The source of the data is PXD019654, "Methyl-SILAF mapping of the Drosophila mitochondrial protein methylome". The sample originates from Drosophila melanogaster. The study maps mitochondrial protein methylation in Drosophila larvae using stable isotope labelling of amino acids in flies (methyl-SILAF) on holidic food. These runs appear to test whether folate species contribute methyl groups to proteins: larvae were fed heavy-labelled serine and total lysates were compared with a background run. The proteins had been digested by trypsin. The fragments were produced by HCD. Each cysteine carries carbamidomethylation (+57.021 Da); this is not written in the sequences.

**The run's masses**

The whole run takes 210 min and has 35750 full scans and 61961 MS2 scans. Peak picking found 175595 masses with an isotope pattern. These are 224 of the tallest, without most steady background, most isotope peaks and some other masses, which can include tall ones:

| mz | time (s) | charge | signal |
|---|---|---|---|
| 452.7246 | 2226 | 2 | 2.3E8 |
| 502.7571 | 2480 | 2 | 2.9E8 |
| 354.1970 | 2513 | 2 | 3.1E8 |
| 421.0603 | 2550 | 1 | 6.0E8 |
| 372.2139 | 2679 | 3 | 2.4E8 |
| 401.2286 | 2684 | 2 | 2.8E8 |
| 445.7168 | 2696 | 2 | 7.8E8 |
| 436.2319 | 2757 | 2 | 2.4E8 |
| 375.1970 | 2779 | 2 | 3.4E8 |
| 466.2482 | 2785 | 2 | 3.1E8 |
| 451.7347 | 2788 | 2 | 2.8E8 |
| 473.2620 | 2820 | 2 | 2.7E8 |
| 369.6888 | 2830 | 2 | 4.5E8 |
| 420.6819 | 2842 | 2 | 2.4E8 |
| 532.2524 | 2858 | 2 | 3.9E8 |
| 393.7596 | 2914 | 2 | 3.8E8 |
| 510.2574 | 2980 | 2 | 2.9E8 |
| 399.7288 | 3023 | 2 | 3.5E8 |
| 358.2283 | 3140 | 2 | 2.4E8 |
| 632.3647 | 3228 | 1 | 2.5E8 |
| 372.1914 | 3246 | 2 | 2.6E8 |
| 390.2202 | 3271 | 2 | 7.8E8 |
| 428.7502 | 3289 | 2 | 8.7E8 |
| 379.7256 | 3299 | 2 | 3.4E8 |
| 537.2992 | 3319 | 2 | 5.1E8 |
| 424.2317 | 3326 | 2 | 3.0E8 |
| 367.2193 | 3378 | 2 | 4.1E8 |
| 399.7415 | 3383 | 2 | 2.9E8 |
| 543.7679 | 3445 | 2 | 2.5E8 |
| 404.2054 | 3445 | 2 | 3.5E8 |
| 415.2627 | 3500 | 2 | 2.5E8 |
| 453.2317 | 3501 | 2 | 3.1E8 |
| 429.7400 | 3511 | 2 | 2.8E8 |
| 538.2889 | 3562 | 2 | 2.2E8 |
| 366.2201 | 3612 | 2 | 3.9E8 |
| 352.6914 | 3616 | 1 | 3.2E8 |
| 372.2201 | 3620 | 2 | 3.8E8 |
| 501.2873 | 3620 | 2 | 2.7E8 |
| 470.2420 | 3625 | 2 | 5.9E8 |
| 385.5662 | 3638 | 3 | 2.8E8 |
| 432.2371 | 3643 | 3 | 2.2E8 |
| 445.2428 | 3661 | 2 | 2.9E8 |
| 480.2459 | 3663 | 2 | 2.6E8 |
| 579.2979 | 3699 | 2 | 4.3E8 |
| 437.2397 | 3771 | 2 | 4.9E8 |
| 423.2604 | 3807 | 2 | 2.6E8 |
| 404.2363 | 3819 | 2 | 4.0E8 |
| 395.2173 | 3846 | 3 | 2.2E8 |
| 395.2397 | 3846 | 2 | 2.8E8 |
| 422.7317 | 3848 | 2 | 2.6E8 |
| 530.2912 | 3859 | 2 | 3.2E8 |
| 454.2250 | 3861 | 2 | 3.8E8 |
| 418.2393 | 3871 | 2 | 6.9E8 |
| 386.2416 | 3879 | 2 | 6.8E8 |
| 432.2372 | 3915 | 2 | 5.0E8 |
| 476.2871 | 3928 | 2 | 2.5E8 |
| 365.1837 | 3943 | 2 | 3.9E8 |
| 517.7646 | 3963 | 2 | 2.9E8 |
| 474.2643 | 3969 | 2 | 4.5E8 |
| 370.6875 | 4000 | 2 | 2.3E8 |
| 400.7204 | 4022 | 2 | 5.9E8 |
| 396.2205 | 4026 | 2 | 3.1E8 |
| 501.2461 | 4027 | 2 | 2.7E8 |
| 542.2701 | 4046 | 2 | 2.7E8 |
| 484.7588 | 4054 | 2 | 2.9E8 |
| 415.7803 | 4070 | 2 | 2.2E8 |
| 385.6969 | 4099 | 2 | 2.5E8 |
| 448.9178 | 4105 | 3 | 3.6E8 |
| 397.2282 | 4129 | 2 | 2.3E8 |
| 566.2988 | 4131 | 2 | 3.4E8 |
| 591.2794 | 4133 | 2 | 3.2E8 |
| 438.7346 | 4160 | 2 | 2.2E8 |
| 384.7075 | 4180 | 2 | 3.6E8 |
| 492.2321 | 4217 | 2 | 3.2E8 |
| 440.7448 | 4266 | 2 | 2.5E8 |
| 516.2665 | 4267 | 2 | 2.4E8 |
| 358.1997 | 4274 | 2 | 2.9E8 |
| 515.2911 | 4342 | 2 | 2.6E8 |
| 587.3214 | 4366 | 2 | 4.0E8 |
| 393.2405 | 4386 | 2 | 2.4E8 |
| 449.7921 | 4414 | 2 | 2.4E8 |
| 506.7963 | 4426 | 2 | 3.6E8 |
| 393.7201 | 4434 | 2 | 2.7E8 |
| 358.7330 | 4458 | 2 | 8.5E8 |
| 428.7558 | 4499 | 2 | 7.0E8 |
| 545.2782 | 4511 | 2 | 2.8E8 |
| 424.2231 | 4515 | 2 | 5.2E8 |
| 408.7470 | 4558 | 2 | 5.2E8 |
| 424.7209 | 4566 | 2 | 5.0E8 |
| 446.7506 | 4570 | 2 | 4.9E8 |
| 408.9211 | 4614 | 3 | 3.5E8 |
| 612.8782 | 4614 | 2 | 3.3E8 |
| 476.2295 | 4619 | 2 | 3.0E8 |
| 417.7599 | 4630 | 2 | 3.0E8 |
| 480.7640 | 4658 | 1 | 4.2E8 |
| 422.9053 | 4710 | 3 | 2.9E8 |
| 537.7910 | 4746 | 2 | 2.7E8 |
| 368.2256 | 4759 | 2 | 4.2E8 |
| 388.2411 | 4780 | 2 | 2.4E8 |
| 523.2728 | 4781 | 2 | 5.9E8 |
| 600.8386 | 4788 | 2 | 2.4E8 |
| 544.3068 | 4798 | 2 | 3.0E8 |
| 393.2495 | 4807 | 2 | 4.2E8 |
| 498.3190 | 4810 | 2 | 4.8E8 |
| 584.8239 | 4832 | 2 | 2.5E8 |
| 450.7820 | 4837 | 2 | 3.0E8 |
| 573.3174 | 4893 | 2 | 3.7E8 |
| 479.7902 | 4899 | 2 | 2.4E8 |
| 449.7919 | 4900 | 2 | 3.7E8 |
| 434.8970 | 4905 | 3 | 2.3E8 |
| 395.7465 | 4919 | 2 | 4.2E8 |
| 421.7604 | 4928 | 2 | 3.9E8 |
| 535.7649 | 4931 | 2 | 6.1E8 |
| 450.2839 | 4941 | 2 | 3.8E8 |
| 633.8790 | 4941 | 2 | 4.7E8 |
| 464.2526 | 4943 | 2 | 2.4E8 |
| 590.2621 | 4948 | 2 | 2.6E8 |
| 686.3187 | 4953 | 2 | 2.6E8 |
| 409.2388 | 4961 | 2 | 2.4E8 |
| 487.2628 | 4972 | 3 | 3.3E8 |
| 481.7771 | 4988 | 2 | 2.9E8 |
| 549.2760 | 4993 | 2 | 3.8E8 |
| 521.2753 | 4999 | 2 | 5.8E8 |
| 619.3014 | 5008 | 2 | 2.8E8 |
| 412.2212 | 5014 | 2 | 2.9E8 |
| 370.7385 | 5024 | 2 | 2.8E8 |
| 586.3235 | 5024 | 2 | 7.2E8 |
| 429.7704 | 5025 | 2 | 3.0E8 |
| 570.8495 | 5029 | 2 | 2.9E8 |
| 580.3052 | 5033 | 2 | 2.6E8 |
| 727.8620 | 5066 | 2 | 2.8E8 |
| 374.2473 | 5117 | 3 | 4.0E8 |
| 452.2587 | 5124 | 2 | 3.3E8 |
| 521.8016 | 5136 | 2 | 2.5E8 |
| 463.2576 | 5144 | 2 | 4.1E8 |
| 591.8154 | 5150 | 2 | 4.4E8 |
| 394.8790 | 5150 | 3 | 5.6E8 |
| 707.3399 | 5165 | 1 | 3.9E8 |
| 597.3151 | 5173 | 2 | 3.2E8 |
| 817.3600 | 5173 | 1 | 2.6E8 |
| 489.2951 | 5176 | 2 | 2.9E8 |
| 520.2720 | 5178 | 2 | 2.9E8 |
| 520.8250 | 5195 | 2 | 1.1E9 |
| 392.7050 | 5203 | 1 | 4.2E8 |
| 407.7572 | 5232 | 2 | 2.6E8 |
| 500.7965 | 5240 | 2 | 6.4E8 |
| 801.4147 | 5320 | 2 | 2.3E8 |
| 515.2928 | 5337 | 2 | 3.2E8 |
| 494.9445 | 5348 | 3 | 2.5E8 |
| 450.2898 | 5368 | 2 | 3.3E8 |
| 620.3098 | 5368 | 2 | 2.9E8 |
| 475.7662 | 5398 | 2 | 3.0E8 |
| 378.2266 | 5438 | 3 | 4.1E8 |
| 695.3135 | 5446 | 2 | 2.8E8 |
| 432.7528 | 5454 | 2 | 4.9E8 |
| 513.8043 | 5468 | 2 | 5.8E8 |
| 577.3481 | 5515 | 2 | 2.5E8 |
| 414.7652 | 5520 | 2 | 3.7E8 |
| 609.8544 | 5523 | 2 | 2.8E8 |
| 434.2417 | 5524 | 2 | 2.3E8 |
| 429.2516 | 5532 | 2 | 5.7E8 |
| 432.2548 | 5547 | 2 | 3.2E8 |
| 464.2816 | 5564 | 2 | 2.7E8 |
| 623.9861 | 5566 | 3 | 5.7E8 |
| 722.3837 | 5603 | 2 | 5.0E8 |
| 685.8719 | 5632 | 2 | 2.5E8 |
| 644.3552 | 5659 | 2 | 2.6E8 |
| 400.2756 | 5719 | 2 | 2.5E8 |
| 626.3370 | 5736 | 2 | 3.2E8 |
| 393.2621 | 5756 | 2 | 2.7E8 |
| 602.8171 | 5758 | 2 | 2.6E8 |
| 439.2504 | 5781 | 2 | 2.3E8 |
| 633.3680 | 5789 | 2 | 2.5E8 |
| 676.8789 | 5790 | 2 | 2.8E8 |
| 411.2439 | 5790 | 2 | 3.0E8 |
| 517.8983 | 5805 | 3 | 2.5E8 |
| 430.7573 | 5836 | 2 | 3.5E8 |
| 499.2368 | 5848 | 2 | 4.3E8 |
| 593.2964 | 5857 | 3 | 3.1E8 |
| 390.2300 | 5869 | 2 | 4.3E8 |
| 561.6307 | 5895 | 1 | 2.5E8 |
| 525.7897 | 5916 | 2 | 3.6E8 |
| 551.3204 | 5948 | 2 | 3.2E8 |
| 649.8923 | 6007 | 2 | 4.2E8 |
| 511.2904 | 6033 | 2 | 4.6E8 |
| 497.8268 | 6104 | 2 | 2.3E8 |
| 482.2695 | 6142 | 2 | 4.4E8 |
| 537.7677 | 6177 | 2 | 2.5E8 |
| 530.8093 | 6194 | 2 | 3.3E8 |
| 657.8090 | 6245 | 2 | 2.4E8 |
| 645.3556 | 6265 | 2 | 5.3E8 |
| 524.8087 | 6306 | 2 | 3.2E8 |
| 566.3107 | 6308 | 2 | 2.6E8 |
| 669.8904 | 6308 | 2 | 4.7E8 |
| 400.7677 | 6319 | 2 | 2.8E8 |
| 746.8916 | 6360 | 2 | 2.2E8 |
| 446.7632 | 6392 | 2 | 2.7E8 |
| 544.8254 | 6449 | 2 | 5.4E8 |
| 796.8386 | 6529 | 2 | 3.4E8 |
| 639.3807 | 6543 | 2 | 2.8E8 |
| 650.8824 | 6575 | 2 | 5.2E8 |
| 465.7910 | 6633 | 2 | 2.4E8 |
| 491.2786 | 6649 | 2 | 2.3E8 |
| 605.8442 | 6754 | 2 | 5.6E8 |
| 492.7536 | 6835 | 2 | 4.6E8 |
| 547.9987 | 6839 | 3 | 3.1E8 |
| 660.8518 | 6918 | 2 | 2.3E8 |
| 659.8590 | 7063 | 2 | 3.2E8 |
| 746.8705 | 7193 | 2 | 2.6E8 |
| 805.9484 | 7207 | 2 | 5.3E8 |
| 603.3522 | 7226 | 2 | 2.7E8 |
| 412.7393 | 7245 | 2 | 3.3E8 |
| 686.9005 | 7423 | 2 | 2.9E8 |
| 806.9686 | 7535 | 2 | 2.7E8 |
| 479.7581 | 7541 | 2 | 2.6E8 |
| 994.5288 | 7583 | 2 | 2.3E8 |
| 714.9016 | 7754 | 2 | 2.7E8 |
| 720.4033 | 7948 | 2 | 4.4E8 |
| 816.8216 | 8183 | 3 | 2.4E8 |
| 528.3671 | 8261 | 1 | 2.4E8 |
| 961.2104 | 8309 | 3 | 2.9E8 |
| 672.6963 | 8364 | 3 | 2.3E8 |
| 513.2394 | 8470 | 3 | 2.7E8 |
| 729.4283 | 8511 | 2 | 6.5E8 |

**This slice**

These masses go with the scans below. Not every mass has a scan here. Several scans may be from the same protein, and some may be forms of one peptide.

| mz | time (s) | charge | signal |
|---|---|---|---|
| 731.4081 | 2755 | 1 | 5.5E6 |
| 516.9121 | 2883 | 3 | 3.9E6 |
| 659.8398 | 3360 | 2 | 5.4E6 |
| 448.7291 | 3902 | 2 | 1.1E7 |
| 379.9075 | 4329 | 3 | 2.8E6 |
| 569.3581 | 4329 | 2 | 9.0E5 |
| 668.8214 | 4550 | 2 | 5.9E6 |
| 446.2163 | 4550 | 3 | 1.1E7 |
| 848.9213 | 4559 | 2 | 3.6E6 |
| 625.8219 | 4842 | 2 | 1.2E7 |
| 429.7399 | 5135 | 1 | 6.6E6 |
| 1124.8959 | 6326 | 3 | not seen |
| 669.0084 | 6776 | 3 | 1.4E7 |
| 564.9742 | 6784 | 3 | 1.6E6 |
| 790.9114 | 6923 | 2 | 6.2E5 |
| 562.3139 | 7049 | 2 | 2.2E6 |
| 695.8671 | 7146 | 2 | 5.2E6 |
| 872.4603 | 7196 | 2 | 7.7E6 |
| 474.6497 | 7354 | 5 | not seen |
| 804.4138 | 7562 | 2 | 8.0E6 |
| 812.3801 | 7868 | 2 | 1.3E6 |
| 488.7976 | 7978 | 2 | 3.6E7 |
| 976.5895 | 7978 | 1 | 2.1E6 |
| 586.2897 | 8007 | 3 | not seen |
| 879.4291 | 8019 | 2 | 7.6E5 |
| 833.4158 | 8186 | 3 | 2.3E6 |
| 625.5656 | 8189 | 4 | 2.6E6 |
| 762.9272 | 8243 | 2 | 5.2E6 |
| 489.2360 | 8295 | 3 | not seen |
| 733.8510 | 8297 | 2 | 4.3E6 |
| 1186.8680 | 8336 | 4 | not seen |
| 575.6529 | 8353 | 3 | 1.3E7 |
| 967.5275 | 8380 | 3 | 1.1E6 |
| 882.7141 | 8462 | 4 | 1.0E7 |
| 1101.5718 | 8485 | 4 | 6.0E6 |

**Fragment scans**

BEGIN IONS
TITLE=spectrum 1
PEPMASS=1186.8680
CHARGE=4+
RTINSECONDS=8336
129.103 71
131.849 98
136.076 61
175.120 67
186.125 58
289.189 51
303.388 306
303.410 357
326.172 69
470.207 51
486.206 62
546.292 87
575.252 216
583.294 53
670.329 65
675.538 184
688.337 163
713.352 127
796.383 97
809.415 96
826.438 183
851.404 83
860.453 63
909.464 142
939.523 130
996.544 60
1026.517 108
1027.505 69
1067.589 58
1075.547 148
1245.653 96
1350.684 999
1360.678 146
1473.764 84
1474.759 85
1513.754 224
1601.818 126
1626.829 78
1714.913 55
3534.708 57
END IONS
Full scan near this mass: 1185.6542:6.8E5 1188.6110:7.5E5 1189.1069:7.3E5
Best hit: no reliable match

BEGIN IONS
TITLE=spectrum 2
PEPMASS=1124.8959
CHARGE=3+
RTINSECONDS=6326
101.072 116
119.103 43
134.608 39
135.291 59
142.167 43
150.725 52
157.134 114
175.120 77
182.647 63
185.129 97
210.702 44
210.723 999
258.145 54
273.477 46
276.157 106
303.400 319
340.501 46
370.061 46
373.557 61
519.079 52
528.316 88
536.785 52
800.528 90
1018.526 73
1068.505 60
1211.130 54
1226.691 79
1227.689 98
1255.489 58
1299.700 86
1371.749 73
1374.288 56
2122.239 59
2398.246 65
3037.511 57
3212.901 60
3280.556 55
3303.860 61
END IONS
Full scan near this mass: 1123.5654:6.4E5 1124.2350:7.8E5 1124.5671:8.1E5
Best hit: no peptide assigned

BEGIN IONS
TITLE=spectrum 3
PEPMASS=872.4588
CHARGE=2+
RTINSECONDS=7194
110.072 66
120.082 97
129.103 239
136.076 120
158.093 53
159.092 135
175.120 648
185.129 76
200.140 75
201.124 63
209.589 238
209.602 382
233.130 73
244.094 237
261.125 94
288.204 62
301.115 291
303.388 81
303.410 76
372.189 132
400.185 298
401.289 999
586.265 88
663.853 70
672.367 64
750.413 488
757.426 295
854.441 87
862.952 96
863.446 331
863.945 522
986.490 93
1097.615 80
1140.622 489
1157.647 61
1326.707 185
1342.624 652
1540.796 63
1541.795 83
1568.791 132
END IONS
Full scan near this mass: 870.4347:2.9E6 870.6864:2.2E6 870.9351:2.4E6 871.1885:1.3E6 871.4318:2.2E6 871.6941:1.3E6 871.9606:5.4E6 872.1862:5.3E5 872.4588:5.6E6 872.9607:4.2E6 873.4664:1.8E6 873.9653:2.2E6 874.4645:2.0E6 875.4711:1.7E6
Best hit: NEGVWPFRPGSDILR picked at isotope +1 (prob. 0.99)
Source protein: Probable cytochrome P450 12a5, mitochondrial (Cyp12a5, Q9VE01)
Assignments:
* 120.082 = imm. F
* 158.093 = y1-NH3
* 159.092 = imm. W
* 175.120 = y1
* 244.094 = b2
* 288.204 = y2
* 301.115 = b3
* 372.189 = a4
* 400.185 = b4
* 401.289 = y3
* 586.265 = b5
* 663.853 = y11-NH3++
* 672.367 = y11++
* 750.413 = y13++
* 757.426 = y7
* 862.952 = precursor-H2O++
* 863.446 = precursor-NH3++
* 863.945 = precursor-NH3++ 13C
* 986.490 = b8
* 1140.622 = y10-NH3
* 1157.647 = y10
* 1326.707 = y11-NH3
* 1342.624 = b12
* 1540.796 = a14
* 1541.795 = a14 13C
* 1568.791 = b14

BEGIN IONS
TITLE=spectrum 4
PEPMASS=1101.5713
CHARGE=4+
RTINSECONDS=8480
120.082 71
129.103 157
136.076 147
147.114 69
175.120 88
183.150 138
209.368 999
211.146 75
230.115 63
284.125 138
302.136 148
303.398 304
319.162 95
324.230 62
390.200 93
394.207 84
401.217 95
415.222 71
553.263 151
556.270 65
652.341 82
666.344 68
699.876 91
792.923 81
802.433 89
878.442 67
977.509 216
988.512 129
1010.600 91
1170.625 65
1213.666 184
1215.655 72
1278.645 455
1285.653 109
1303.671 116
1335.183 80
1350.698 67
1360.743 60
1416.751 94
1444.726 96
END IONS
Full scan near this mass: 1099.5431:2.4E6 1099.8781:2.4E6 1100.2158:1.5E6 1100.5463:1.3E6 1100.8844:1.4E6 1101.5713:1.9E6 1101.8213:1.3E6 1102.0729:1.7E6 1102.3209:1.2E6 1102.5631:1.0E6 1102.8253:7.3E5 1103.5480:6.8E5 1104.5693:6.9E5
Best hit: DSVISGYRVPAGTIVSMIPINSLYSEEYFPKPTEFLPER picked at isotope +1 (prob. 0.90)
Source protein: Probable cytochrome P450 12a5, mitochondrial (Cyp12a5, Q9VE01)
Assignments:
* 120.082 = imm. F
* 136.076 = imm. Y
* 175.120 = y1
* 183.150 = int IP-CO
* 211.146 = int IP
* 230.115 = int AGT
* 284.125 = b3-H2O
* 302.136 = b3
* 324.230 = int IPI
* 401.217 = y3
* 415.222 = b4
* 652.341 = b13++
* 699.876 = b14-H2O++
* 792.923 = b16-H2O++
* 878.442 = b8
* 977.509 = b9
* 988.512 = y8
* 1213.666 = y10
* 1278.645 = y21++
* 1285.653 = b13-H2O
* 1303.671 = b13
* 1335.183 = y22++
* 1360.743 = y11
* 1416.751 = b14

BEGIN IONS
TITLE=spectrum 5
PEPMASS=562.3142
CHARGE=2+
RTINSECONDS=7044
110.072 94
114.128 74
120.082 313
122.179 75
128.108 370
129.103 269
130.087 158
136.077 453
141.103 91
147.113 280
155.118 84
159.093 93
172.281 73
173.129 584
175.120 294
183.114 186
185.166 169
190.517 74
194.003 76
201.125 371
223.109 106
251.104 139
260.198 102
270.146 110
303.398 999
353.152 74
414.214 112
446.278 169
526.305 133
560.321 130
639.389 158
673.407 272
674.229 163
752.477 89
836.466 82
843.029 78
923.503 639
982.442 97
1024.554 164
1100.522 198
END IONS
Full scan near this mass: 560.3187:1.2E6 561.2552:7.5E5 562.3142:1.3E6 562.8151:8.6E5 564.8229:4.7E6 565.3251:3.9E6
Best hit: unidentified

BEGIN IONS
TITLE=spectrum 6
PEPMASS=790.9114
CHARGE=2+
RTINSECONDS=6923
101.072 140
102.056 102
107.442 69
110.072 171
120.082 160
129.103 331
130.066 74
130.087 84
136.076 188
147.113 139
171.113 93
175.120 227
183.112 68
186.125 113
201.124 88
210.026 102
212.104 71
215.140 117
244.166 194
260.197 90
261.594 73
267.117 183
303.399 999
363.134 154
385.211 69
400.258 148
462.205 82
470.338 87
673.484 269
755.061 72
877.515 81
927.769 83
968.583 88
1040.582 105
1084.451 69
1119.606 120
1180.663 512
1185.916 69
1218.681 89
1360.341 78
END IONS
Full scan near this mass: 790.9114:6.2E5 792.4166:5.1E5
Best hit: M(+15.99)SQVNQEFVELIK (prob. 0.90)
Source protein: Probable cytochrome P450 12a5, mitochondrial (Cyp12a5, Q9VE01)
Assignments:
* 101.072 = imm. Q
* 102.056 = imm. E
* 120.082 = imm. F
* 129.103 = y1-H2O
* 130.087 = y1-NH3
* 147.113 = y1
* 260.197 = y2
* 363.134 = b3
* 462.205 = b4
* 877.515 = y7
* 1119.606 = y9
* 1218.681 = y10

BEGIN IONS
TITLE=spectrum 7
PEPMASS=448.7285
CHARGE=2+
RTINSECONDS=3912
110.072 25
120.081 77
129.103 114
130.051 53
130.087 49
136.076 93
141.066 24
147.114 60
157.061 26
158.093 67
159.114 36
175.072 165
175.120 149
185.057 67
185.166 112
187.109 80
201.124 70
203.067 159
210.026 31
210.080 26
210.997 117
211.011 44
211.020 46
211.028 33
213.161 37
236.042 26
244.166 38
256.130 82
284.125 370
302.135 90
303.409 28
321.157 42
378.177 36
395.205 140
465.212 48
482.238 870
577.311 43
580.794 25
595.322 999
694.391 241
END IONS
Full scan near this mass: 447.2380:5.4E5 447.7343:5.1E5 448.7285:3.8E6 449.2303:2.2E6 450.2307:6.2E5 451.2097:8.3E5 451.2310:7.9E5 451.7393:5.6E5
Best hit: DSVISGYR (prob. 0.99)
Source protein: Probable cytochrome P450 12a5, mitochondrial (Cyp12a5, Q9VE01)
Assignments:
* 136.076 = imm. Y
* 158.093 = y1-NH3
* 159.114 = int SV-CO
* 175.072 = a2
* 175.120 = y1
* 185.057 = b2-H2O
* 185.166 = int VI-CO
* 187.109 = int SV
* 201.124 = int IS
* 203.067 = b2
* 213.161 = int VI
* 284.125 = b3-H2O
* 302.135 = b3
* 321.157 = y2-NH3
* 378.177 = y3-NH3
* 395.205 = y3
* 465.212 = y4-NH3
* 482.238 = y4
* 577.311 = y5-H2O
* 595.322 = y5
* 694.391 = y6

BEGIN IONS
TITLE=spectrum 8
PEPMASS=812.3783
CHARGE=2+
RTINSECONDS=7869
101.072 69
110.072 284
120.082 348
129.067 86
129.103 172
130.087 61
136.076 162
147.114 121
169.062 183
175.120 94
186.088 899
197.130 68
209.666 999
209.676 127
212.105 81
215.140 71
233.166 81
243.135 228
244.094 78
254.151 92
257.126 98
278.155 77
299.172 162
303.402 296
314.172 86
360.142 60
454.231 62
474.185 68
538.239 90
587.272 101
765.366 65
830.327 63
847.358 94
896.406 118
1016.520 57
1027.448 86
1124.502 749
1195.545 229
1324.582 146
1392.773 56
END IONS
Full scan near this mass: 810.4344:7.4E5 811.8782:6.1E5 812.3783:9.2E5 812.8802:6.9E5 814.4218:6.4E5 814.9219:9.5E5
Best hit: GQLEAPMMNLMEMK picked at isotope +1 (prob. 0.99)
Source protein: Acylphosphatase-2 (Acyp2, Q9VF36)
Assignments:
* 101.072 = imm. Q
* 129.103 = y1-H2O
* 130.087 = y1-NH3
* 147.114 = y1
* 169.062 = b2-NH3
* 186.088 = b2
* 215.140 = int LE-CO
* 243.135 = int LE
* 278.155 = y2
* 299.172 = b3
* 314.172 = int LEA
* 360.142 = int PMM
* 474.185 = int PMMN
* 538.239 = y4
* 587.272 = int PMMNL
* 765.366 = y6
* 896.406 = y7
* 1027.448 = y8
* 1124.502 = y9
* 1195.545 = y10
* 1324.582 = y11

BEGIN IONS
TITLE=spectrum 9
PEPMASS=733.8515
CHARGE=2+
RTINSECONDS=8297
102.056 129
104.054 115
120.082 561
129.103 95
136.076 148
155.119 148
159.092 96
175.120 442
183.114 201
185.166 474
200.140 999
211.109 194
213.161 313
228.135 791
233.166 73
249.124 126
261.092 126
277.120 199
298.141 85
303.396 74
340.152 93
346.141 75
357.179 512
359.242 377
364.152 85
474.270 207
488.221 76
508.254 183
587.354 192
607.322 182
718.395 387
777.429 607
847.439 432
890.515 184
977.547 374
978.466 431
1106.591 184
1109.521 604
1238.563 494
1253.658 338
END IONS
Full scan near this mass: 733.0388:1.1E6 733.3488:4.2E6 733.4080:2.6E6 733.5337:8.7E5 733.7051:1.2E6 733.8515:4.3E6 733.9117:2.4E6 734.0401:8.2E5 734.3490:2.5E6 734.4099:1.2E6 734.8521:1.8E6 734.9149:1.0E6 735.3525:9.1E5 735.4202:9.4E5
Best hit: NLEMMEMIDALR picked at isotope +1 (prob. 0.99)
Source protein: Probable cytochrome P450 12a5, mitochondrial (Cyp12a5, Q9VE01)
Assignments:
* 102.056 = imm. E
* 104.054 = imm. M
* 175.120 = y1
* 200.140 = a2
* 211.109 = b2-NH3
* 228.135 = b2
* 261.092 = int EM
* 340.152 = b3-NH3
* 357.179 = b3
* 359.242 = y3
* 474.270 = y4
* 488.221 = b4
* 587.354 = y5
* 718.395 = y6
* 847.439 = y7
* 1109.521 = y9
* 1238.563 = y10

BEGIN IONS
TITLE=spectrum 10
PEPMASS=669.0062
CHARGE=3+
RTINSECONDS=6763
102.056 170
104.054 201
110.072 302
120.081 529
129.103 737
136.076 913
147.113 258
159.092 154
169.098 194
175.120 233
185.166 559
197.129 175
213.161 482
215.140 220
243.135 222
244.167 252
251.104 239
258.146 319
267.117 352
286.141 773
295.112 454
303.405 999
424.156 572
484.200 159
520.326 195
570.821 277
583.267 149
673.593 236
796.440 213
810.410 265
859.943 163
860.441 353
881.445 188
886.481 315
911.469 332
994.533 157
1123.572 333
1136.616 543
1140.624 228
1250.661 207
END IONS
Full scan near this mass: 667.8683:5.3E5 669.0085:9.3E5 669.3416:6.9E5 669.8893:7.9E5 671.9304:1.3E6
Best hit: DGLVMTHNPKDFEVVFR picked at isotope +1 (prob. 0.99)
Source protein: Probable cytochrome P450 12a5, mitochondrial (Cyp12a5, Q9VE01)
Assignments:
* 102.056 = imm. E
* 104.054 = imm. M
* 110.072 = imm. H
* 120.081 = imm. F
* 175.120 = y1
* 258.146 = a3
* 286.141 = b3
* 484.200 = int MTHN
* 520.326 = y4
* 796.440 = y6
* 810.410 = y13++
* 859.943 = y14++
* 860.441 = y14++ 13C
* 911.469 = y7
* 1136.616 = y9
* 1250.661 = y10

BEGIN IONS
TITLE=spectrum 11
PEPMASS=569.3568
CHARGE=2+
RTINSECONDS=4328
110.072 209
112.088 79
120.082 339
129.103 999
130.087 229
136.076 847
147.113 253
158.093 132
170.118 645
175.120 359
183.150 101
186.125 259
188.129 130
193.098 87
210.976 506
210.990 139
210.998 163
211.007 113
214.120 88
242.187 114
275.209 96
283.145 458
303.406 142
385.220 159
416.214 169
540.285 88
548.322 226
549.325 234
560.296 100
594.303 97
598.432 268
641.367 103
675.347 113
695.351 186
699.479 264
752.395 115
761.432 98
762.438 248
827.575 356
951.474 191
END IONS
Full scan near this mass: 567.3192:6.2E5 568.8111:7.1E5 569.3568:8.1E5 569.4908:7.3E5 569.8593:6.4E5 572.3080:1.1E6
Best hit: YFKTPLLKK (prob. 0.99)
Source protein: Probable cytochrome P450 12a5, mitochondrial (Cyp12a5, Q9VE01)
Assignments:
* 120.082 = imm. F
* 129.103 = y1-H2O
* 130.087 = y1-NH3
* 136.076 = imm. Y
* 147.113 = y1
* 275.209 = y2
* 283.145 = a2
* 540.285 = b4
* 598.432 = y5
* 699.479 = y6
* 827.575 = y7

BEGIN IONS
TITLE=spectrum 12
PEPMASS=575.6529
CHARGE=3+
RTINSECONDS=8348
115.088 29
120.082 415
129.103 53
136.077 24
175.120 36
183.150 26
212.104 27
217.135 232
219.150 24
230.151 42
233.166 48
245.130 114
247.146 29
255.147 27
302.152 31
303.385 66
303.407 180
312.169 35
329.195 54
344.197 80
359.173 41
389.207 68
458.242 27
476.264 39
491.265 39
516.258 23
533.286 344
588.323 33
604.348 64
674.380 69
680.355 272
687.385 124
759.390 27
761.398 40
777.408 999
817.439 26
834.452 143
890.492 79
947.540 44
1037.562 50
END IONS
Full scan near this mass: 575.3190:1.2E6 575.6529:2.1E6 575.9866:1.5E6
Best hit: TKNPFVFLPFGFGPR picked at isotope +1 (prob. 0.99)
Source protein: Probable cytochrome P450 12a5, mitochondrial (Cyp12a5, Q9VE01)
Assignments:
* 120.082 = imm. F
* 175.120 = y1
* 212.104 = int NP
* 217.135 = int PF-CO
* 219.150 = int FV-CO
* 230.151 = b2
* 245.130 = int PF
* 247.146 = int FV
* 255.147 = y2-NH3
* 302.152 = int PFG
* 312.169 = y3-NH3
* 329.195 = y3
* 344.197 = b3
* 359.173 = int NPF
* 389.207 = y7++
* 458.242 = int NPFV
* 476.264 = y4
* 491.265 = int PFVF
* 516.258 = y5-NH3
* 533.286 = y5
* 604.348 = int PFVFL
* 680.355 = y6
* 687.385 = b6
* 777.408 = y7
* 834.452 = b7
* 890.492 = y8
* 947.540 = b8
* 1037.562 = y9

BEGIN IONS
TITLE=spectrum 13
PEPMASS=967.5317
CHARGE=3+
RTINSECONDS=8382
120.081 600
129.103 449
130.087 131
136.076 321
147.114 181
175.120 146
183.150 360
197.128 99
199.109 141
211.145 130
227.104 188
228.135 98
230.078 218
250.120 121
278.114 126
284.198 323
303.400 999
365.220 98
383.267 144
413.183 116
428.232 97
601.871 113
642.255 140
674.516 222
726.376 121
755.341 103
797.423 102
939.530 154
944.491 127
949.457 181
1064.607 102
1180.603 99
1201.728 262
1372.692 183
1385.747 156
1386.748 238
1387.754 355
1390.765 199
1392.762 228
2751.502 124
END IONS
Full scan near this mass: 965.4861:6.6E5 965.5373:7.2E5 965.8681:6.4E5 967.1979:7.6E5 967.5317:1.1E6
Best hit: NDPEWLQAKPFEEIPKANILSLFAK picked at isotope +2 (prob. 0.90)
Source protein: Probable cytochrome P450 12a5, mitochondrial (Cyp12a5, Q9VE01)
Assignments:
* 120.081 = imm. F
* 129.103 = y1-H2O
* 130.087 = y1-NH3
* 147.114 = y1
* 230.078 = b2
* 365.220 = y3
* 413.183 = int PEW
* 428.232 = int WLQ
* 642.255 = b5
* 755.341 = b6
* 1201.728 = y11
* 1392.762 = y24++

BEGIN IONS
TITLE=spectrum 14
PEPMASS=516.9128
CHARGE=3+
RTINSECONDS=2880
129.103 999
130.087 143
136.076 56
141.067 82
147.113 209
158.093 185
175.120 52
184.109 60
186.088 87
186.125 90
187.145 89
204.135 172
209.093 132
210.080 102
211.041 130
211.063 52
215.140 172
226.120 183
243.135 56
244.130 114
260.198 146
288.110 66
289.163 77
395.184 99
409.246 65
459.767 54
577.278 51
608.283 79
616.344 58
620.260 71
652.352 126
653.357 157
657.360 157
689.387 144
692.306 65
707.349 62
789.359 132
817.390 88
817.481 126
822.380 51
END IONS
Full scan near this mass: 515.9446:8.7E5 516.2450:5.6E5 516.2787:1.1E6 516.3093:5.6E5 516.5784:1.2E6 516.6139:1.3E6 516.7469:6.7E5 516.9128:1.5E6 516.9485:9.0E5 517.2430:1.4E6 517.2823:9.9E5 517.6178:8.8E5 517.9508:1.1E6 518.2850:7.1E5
Best hit: NASDSAGKCPANDLK picked at isotope +1 (prob. 0.90)
Source protein: Probable cytochrome P450 12a5, mitochondrial (Cyp12a5, Q9VE01)
Assignments:
* 129.103 = y1-H2O
* 130.087 = y1-NH3
* 147.113 = y1
* 158.093 = a2
* 186.088 = b2
* 260.198 = y2
* 657.360 = y6
* 692.306 = b14-H2O++
* 817.390 = y7

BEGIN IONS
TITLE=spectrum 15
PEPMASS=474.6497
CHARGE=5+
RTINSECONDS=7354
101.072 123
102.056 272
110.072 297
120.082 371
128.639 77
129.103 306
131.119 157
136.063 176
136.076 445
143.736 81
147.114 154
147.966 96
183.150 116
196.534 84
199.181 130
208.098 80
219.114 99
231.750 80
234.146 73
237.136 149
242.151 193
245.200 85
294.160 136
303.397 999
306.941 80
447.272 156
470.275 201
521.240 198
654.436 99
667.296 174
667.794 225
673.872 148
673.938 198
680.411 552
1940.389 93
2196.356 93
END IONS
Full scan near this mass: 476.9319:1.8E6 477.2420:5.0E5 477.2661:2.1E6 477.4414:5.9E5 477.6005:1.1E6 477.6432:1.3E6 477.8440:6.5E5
Best hit: no peptide assigned

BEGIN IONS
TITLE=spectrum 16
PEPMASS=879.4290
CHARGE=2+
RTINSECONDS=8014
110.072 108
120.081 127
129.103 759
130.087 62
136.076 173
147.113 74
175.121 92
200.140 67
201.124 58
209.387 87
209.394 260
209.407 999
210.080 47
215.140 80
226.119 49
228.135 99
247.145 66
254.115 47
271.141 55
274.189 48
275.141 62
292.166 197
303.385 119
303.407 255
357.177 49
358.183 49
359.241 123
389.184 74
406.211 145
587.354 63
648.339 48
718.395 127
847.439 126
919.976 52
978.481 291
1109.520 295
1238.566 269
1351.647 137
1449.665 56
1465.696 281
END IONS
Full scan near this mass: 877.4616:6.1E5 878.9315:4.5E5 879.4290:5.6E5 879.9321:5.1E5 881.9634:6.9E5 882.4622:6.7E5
Best hit: YKNLEMMEMIDALR picked at isotope +1 (prob. 0.99)
Source protein: Probable cytochrome P450 12a5, mitochondrial (Cyp12a5, Q9VE01)
Assignments:
* 136.076 = imm. Y
* 175.121 = y1
* 200.140 = int NL-CO
* 228.135 = int NL
* 275.141 = b2-NH3
* 292.166 = b2
* 357.177 = int NLE
* 359.241 = y3
* 389.184 = b3-NH3
* 406.211 = b3
* 587.354 = y5
* 648.339 = b5
* 718.395 = y6
* 847.439 = y7
* 978.481 = y8
* 1109.520 = y9
* 1238.566 = y10
* 1351.647 = y11
* 1465.696 = y12

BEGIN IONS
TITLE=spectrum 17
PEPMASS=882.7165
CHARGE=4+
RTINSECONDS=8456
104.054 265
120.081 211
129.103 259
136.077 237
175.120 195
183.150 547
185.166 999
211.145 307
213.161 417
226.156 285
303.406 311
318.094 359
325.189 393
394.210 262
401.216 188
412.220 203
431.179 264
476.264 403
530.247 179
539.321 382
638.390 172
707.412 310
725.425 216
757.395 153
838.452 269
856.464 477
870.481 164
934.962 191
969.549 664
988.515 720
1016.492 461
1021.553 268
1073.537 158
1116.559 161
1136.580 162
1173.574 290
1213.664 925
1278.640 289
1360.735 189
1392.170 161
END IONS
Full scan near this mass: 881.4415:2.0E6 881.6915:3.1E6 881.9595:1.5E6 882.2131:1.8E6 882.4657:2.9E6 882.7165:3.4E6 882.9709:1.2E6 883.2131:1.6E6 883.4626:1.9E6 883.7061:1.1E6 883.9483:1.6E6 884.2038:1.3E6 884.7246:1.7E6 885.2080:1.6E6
Best hit: VPAGTIVSMIPINSLYSEEYFPKPTEFLPER picked at isotope +3 (prob. 0.95)
Source protein: Probable cytochrome P450 12a5, mitochondrial (Cyp12a5, Q9VE01)
Assignments:
* 104.054 = imm. M
* 120.081 = imm. F
* 136.077 = imm. Y
* 175.120 = y1
* 183.150 = int IP-CO
* 185.166 = int IV-CO
* 211.145 = int IP
* 213.161 = int IV
* 226.156 = int PK
* 325.189 = b4
* 401.216 = y3
* 412.220 = int PINS
* 539.321 = b6
* 638.390 = b7
* 707.412 = b8-H2O
* 725.425 = b8
* 838.452 = b9-H2O
* 856.464 = b9
* 934.962 = y15++
* 969.549 = b10
* 988.515 = y8
* 1016.492 = y16++
* 1116.559 = y18++
* 1173.574 = y19++
* 1213.664 = y10
* 1278.640 = y21++
* 1360.735 = y11

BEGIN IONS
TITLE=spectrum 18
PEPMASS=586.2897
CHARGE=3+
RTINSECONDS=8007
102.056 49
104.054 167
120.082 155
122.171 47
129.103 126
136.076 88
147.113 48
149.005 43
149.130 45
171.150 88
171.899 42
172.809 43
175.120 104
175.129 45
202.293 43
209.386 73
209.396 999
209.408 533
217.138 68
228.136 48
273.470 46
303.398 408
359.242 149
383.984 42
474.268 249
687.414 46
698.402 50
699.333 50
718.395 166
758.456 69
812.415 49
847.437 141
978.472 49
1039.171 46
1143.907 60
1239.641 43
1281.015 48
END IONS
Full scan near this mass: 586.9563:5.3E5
Best hit: YKNLEMMEMIDALR (prob. 0.90)
Source protein: Probable cytochrome P450 12a5, mitochondrial (Cyp12a5, Q9VE01)
Assignments:
* 102.056 = imm. E
* 104.054 = imm. M
* 136.076 = imm. Y
* 175.120 = y1
* 359.242 = y3
* 474.268 = y4
* 718.395 = y6
* 847.437 = y7
* 978.472 = y8

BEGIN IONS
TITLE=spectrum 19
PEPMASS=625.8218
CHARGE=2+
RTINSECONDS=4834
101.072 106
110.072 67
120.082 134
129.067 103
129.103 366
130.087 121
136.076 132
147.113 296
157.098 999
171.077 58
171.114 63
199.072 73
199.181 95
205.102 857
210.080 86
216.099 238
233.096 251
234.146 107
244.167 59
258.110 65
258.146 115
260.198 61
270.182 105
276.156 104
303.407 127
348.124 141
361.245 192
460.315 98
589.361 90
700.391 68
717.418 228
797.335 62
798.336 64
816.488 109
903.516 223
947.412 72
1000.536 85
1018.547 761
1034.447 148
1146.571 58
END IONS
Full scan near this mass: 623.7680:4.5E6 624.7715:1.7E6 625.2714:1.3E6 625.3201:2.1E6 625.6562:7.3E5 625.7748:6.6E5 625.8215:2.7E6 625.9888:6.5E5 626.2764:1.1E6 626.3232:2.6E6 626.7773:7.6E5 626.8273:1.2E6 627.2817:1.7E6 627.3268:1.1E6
Best hit: TMDSVQEVTLK (prob. 0.99)
Source protein: Probable cytochrome P450 12a5, mitochondrial (Cyp12a5, Q9VE01)
Assignments:
* 101.072 = imm. Q
* 129.103 = y1-H2O
* 130.087 = y1-NH3
* 147.113 = y1
* 205.102 = a2
* 233.096 = b2
* 258.110 = int QE
* 260.198 = y2
* 348.124 = b3
* 361.245 = y3
* 460.315 = y4
* 589.361 = y5
* 700.391 = y6-NH3
* 717.418 = y6
* 816.488 = y7
* 903.516 = y8
* 1000.536 = y9-H2O
* 1018.547 = y9

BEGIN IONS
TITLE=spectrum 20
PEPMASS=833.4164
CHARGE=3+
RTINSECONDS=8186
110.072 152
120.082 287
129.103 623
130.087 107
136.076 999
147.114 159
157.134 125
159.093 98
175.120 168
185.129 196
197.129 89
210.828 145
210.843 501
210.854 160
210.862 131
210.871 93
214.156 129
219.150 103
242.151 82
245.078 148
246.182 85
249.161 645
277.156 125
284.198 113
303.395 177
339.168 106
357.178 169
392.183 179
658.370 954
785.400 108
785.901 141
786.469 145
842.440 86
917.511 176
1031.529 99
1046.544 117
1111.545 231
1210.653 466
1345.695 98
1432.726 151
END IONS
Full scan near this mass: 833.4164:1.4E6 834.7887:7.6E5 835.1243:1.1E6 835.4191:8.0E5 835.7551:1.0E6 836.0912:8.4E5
Best hit: YLDEFFLHSADLEMKPSLWR picked at isotope +1 (prob. 0.99)
Source protein: Probable cytochrome P450 12a5, mitochondrial (Cyp12a5, Q9VE01)
Assignments:
* 110.072 = imm. H
* 120.082 = imm. F
* 136.076 = imm. Y
* 159.093 = imm. W
* 175.120 = y1
* 245.078 = int DE
* 249.161 = a2
* 277.156 = b2
* 392.183 = b3
* 658.370 = y5
* 785.400 = y13++
* 785.901 = y13++ 13C
* 786.469 = y6
* 917.511 = y7
* 1046.544 = y8
* 1345.695 = y11
* 1432.726 = y12

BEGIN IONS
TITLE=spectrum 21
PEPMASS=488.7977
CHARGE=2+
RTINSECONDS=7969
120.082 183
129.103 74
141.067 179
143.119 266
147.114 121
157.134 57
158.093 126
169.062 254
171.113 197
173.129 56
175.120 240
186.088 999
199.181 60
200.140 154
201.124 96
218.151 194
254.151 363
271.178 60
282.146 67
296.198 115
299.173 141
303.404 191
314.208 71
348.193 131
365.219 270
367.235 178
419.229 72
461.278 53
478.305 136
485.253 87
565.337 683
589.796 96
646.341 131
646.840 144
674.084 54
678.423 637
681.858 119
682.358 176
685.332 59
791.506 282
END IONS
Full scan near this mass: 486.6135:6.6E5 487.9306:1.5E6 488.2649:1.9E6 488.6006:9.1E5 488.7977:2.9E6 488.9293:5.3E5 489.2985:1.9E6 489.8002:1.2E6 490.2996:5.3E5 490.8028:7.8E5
Best hit: ANILSLFAK (prob. 0.99)
Source protein: Probable cytochrome P450 12a5, mitochondrial (Cyp12a5, Q9VE01)
Assignments:
* 120.082 = imm. F
* 129.103 = y1-H2O
* 147.114 = y1
* 158.093 = a2
* 169.062 = b2-NH3
* 186.088 = b2
* 200.140 = y2-H2O
* 201.124 = y2-NH3
* 218.151 = y2
* 271.178 = a3
* 282.146 = b3-NH3
* 296.198 = int ILS-H2O
* 299.173 = b3
* 314.208 = int ILS
* 348.193 = y3-NH3
* 365.219 = y3
* 419.229 = int SLFA
* 461.278 = y4-NH3
* 478.305 = y4
* 565.337 = y5
* 678.423 = y6
* 791.506 = y7

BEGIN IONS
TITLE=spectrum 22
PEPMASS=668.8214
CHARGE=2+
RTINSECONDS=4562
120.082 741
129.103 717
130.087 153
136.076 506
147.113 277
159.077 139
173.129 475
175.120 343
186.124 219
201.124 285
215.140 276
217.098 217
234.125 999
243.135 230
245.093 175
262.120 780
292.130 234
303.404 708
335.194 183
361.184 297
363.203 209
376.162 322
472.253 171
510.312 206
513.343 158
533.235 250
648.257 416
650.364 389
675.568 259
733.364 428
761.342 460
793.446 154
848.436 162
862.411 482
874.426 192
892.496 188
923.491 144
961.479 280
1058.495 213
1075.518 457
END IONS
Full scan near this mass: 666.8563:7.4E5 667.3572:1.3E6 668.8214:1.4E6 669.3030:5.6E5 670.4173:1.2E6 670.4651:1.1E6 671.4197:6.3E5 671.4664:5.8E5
Best hit: NFNVEFNHSTK (prob. 0.99)
Source protein: Probable cytochrome P450 12a5, mitochondrial (Cyp12a5, Q9VE01)
Assignments:
* 120.082 = imm. F
* 129.103 = y1-H2O
* 130.087 = y1-NH3
* 147.113 = y1
* 234.125 = a2
* 245.093 = b2-NH3
* 262.120 = b2
* 335.194 = y3
* 376.162 = b3
* 472.253 = y4
* 733.364 = y6
* 862.411 = y7
* 961.479 = y8
* 1058.495 = y9-NH3
* 1075.518 = y9

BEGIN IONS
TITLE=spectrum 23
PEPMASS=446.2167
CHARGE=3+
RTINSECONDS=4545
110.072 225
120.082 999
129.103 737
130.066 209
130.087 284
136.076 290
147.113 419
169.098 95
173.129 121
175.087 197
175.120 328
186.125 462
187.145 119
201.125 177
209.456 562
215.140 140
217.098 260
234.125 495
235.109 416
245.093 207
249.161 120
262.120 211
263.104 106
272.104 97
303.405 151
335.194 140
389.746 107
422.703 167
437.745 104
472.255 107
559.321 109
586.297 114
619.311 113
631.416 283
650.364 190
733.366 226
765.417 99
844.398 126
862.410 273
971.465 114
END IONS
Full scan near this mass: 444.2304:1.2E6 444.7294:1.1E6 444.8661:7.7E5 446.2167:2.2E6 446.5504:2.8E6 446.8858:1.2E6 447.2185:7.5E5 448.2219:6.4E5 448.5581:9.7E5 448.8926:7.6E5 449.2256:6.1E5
The same neutral mass as scan 22, at another charge and at about the same time. Recurring here: scan 22's b2, y1, y3, y4, y6 and y7.
Best hit: NFNVEFNHSTK (prob. 0.99)
Source protein: Probable cytochrome P450 12a5, mitochondrial (Cyp12a5, Q9VE01)
Assignments:
* 110.072 = imm. H
* 120.082 = imm. F
* 129.103 = y1-H2O
* 130.087 = y1-NH3
* 147.113 = y1
* 234.125 = a2
* 245.093 = b2-NH3
* 262.120 = b2
* 335.194 = y3
* 422.703 = y7-H2O++
* 472.255 = y4
* 586.297 = y5
* 733.366 = y6
* 844.398 = y7-H2O
* 862.410 = y7

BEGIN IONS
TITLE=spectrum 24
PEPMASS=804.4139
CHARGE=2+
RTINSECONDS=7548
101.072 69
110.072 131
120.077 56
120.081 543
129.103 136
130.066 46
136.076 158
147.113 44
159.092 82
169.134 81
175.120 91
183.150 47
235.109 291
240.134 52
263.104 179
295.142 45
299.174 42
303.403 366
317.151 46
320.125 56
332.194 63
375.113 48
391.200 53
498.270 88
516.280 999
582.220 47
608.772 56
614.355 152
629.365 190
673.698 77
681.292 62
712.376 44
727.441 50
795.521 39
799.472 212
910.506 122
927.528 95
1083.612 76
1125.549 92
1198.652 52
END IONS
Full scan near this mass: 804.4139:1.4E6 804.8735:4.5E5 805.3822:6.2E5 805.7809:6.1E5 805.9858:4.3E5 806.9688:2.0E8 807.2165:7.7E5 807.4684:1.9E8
Best hit: DFFDGVQGIIPSQGK (prob. 0.99)
Source protein: Probable cytochrome P450 12a5, mitochondrial (Cyp12a5, Q9VE01)
Assignments:
* 101.072 = imm. Q
* 120.081 = imm. F
* 129.103 = y1-H2O
* 147.113 = y1
* 235.109 = a2
* 263.104 = b2
* 299.174 = int QGI
* 320.125 = int FDG
* 332.194 = y3
* 498.270 = y5-H2O
* 516.280 = y5
* 582.220 = b5
* 629.365 = y6
* 681.292 = b6
* 799.472 = y8
* 910.506 = y9-NH3
* 927.528 = y9
* 1083.612 = y11
* 1198.652 = y12

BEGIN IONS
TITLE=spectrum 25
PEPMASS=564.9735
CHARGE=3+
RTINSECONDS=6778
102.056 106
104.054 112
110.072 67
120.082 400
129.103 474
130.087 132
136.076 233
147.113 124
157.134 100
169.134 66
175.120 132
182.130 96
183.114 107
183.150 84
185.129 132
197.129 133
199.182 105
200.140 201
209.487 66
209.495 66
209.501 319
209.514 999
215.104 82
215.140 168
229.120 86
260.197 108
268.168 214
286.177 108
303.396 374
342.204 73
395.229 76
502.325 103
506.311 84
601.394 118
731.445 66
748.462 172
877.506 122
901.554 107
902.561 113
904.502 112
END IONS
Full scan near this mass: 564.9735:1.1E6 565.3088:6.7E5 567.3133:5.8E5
Against scan 6, this peptide measures about 112.09 Da heavier. Recurring here: scan 6's y1, y2 and y7.
Best hit: KMSQVNQEFVELIK (prob. 0.90)
Source protein: Probable cytochrome P450 12a5, mitochondrial (Cyp12a5, Q9VE01)
Assignments:
* 102.056 = imm. E
* 104.054 = imm. M
* 120.082 = imm. F
* 129.103 = y1-H2O
* 130.087 = y1-NH3
* 147.113 = y1
* 260.197 = y2
* 342.204 = int VEL
* 502.325 = y4
* 601.394 = y5
* 748.462 = y6
* 877.506 = y7

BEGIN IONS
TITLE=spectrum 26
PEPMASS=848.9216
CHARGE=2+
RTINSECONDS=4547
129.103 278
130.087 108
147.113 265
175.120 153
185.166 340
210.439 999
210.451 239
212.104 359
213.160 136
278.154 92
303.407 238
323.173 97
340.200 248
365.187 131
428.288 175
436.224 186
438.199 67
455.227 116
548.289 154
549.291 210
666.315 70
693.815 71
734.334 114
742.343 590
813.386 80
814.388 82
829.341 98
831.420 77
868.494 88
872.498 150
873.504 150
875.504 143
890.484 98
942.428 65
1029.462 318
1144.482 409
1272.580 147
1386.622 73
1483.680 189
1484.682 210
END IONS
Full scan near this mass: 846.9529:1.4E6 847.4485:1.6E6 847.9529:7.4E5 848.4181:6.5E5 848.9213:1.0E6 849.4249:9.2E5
Best hit: VLPNKDSEFTEASMK picked at isotope +1 (prob. 0.99)
Source protein: Probable cytochrome P450 12a5, mitochondrial (Cyp12a5, Q9VE01)
Assignments:
* 129.103 = y1-H2O
* 130.087 = y1-NH3
* 147.113 = y1
* 185.166 = a2
* 212.104 = int PN
* 213.160 = b2
* 278.154 = y2
* 340.200 = int PNK
* 365.187 = y3
* 436.224 = y4
* 455.227 = int PNKD
* 666.315 = y6
* 693.815 = y12++
* 742.343 = y13++
* 813.386 = y7
* 814.388 = y7 13C
* 942.428 = y8
* 1029.462 = y9
* 1144.482 = y10
* 1272.580 = y11
* 1386.622 = y12
* 1483.680 = y13
* 1484.682 = y13 13C

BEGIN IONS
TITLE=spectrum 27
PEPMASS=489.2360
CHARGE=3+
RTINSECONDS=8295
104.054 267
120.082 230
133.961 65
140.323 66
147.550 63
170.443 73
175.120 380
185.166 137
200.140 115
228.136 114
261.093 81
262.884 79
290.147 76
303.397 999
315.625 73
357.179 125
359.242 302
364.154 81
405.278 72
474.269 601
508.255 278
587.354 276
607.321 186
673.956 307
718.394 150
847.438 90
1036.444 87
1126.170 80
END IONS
Compared with scan 18, this peptide measures about 291.16 Da lighter. Shared peaks include scan 18's y1, y3, y4, y6 and y7.
Best hit: NLEMMEMIDALR (prob. 0.99)
Source protein: Probable cytochrome P450 12a5, mitochondrial (Cyp12a5, Q9VE01)
Assignments:
* 104.054 = imm. M
* 175.120 = y1
* 200.140 = a2
* 228.136 = b2
* 261.093 = int EM
* 357.179 = b3
* 359.242 = y3
* 474.269 = y4
* 587.354 = y5
* 718.394 = y6
* 847.438 = y7

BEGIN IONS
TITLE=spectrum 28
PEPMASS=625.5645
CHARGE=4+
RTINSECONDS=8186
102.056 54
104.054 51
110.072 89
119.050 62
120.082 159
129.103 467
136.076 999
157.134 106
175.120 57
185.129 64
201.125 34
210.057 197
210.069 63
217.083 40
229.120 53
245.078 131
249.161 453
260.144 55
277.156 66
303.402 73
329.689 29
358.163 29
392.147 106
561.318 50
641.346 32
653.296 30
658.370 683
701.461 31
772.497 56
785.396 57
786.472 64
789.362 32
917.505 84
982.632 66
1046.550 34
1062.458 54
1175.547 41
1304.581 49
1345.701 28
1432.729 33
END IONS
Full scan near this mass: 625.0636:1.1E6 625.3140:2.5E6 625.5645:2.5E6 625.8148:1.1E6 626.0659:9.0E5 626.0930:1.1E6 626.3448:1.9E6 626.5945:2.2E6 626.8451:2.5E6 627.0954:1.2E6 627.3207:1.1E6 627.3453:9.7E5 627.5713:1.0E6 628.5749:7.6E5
Best hit: YLDEFFLHSADLEMKPSLWR picked at isotope +2 (prob. 0.99)
Source protein: Probable cytochrome P450 12a5, mitochondrial (Cyp12a5, Q9VE01)
Assignments:
* 102.056 = imm. E
* 104.054 = imm. M
* 110.072 = imm. H
* 120.082 = imm. F
* 136.076 = imm. Y
* 175.120 = y1
* 201.125 = int SL
* 217.083 = int DE-CO
* 229.120 = int LD
* 245.078 = int DE
* 249.161 = a2
* 260.144 = int MK
* 277.156 = b2
* 329.689 = y5++
* 358.163 = int LDE
* 392.147 = int DEF
* 561.318 = y4
* 641.346 = y5-NH3
* 658.370 = y5
* 785.396 = y13++
* 786.472 = y6
* 917.505 = y7
* 1046.550 = y8
* 1345.701 = y11
* 1432.729 = y12

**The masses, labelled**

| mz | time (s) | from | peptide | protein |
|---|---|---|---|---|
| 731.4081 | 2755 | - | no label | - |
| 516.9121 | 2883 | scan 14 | NASDSAGKCPANDLK picked at isotope +1 | Cyp12a5 |
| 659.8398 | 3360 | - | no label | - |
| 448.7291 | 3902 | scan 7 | DSVISGYR | Cyp12a5 |
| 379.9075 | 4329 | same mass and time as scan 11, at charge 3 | YFKTPLLKK | Cyp12a5 |
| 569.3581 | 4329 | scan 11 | YFKTPLLKK | Cyp12a5 |
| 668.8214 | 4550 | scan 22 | NFNVEFNHSTK | Cyp12a5 |
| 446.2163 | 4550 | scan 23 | NFNVEFNHSTK | Cyp12a5 |
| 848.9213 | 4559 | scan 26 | VLPNKDSEFTEASMK picked at isotope +1 | Cyp12a5 |
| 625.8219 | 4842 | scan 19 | TMDSVQEVTLK | Cyp12a5 |
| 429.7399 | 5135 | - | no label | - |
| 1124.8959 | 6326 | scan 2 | no label | - |
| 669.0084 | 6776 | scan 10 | DGLVMTHNPKDFEVVFR picked at isotope +1 | Cyp12a5 |
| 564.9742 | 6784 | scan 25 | KMSQVNQEFVELIK | Cyp12a5 |
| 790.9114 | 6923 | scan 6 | M(+15.99)SQVNQEFVELIK | Cyp12a5 |
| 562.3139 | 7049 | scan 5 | no label | - |
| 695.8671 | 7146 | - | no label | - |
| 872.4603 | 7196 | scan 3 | NEGVWPFRPGSDILR picked at isotope +1 | Cyp12a5 |
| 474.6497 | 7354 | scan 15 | no label | - |
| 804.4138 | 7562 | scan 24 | DFFDGVQGIIPSQGK | Cyp12a5 |
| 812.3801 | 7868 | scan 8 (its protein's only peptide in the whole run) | GQLEAPMMNLMEMK picked at isotope +1 | Acyp2 (rests on one peptide) |
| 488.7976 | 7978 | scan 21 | ANILSLFAK | Cyp12a5 |
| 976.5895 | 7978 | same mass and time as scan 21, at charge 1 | ANILSLFAK | Cyp12a5 |
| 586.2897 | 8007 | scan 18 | YKNLEMMEMIDALR | Cyp12a5 |
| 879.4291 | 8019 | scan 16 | YKNLEMMEMIDALR picked at isotope +1 | Cyp12a5 |
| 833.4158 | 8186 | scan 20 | YLDEFFLHSADLEMKPSLWR picked at isotope +1 | Cyp12a5 |
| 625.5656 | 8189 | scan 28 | YLDEFFLHSADLEMKPSLWR picked at isotope +2 | Cyp12a5 |
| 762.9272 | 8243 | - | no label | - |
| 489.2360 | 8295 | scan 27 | NLEMMEMIDALR | Cyp12a5 |
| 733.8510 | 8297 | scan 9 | NLEMMEMIDALR picked at isotope +1 | Cyp12a5 |
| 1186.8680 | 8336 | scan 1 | no label | - |
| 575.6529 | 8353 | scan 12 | TKNPFVFLPFGFGPR picked at isotope +1 | Cyp12a5 |
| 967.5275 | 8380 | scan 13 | NDPEWLQAKPFEEIPKANILSLFAK picked at isotope +2 | Cyp12a5 |
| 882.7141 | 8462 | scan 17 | VPAGTIVSMIPINSLYSEEYFPKPTEFLPER picked at isotope +3 | Cyp12a5 |
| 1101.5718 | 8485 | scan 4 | DSVISGYRVPAGTIVSMIPINSLYSEEYFPKPTEFLPER picked at isotope +1 | Cyp12a5 |

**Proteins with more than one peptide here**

- Scans 3, 4, 6, 7, 9, 10, 11, 12, 13, 14, 16, 17, 18, 19, 20, 21, 22, 23, 24, 25, 26, 27 and 28: 19 peptides of Probable cytochrome P450 12a5, mitochondrial (Cyp12a5, Q9VE01). These scans cover residues 37-61, 69-82, 98-129, 138-152, 177-190, 243-271, 275-285, 366-380, 409-447, 451-480 and 502-512 of its 536 residues.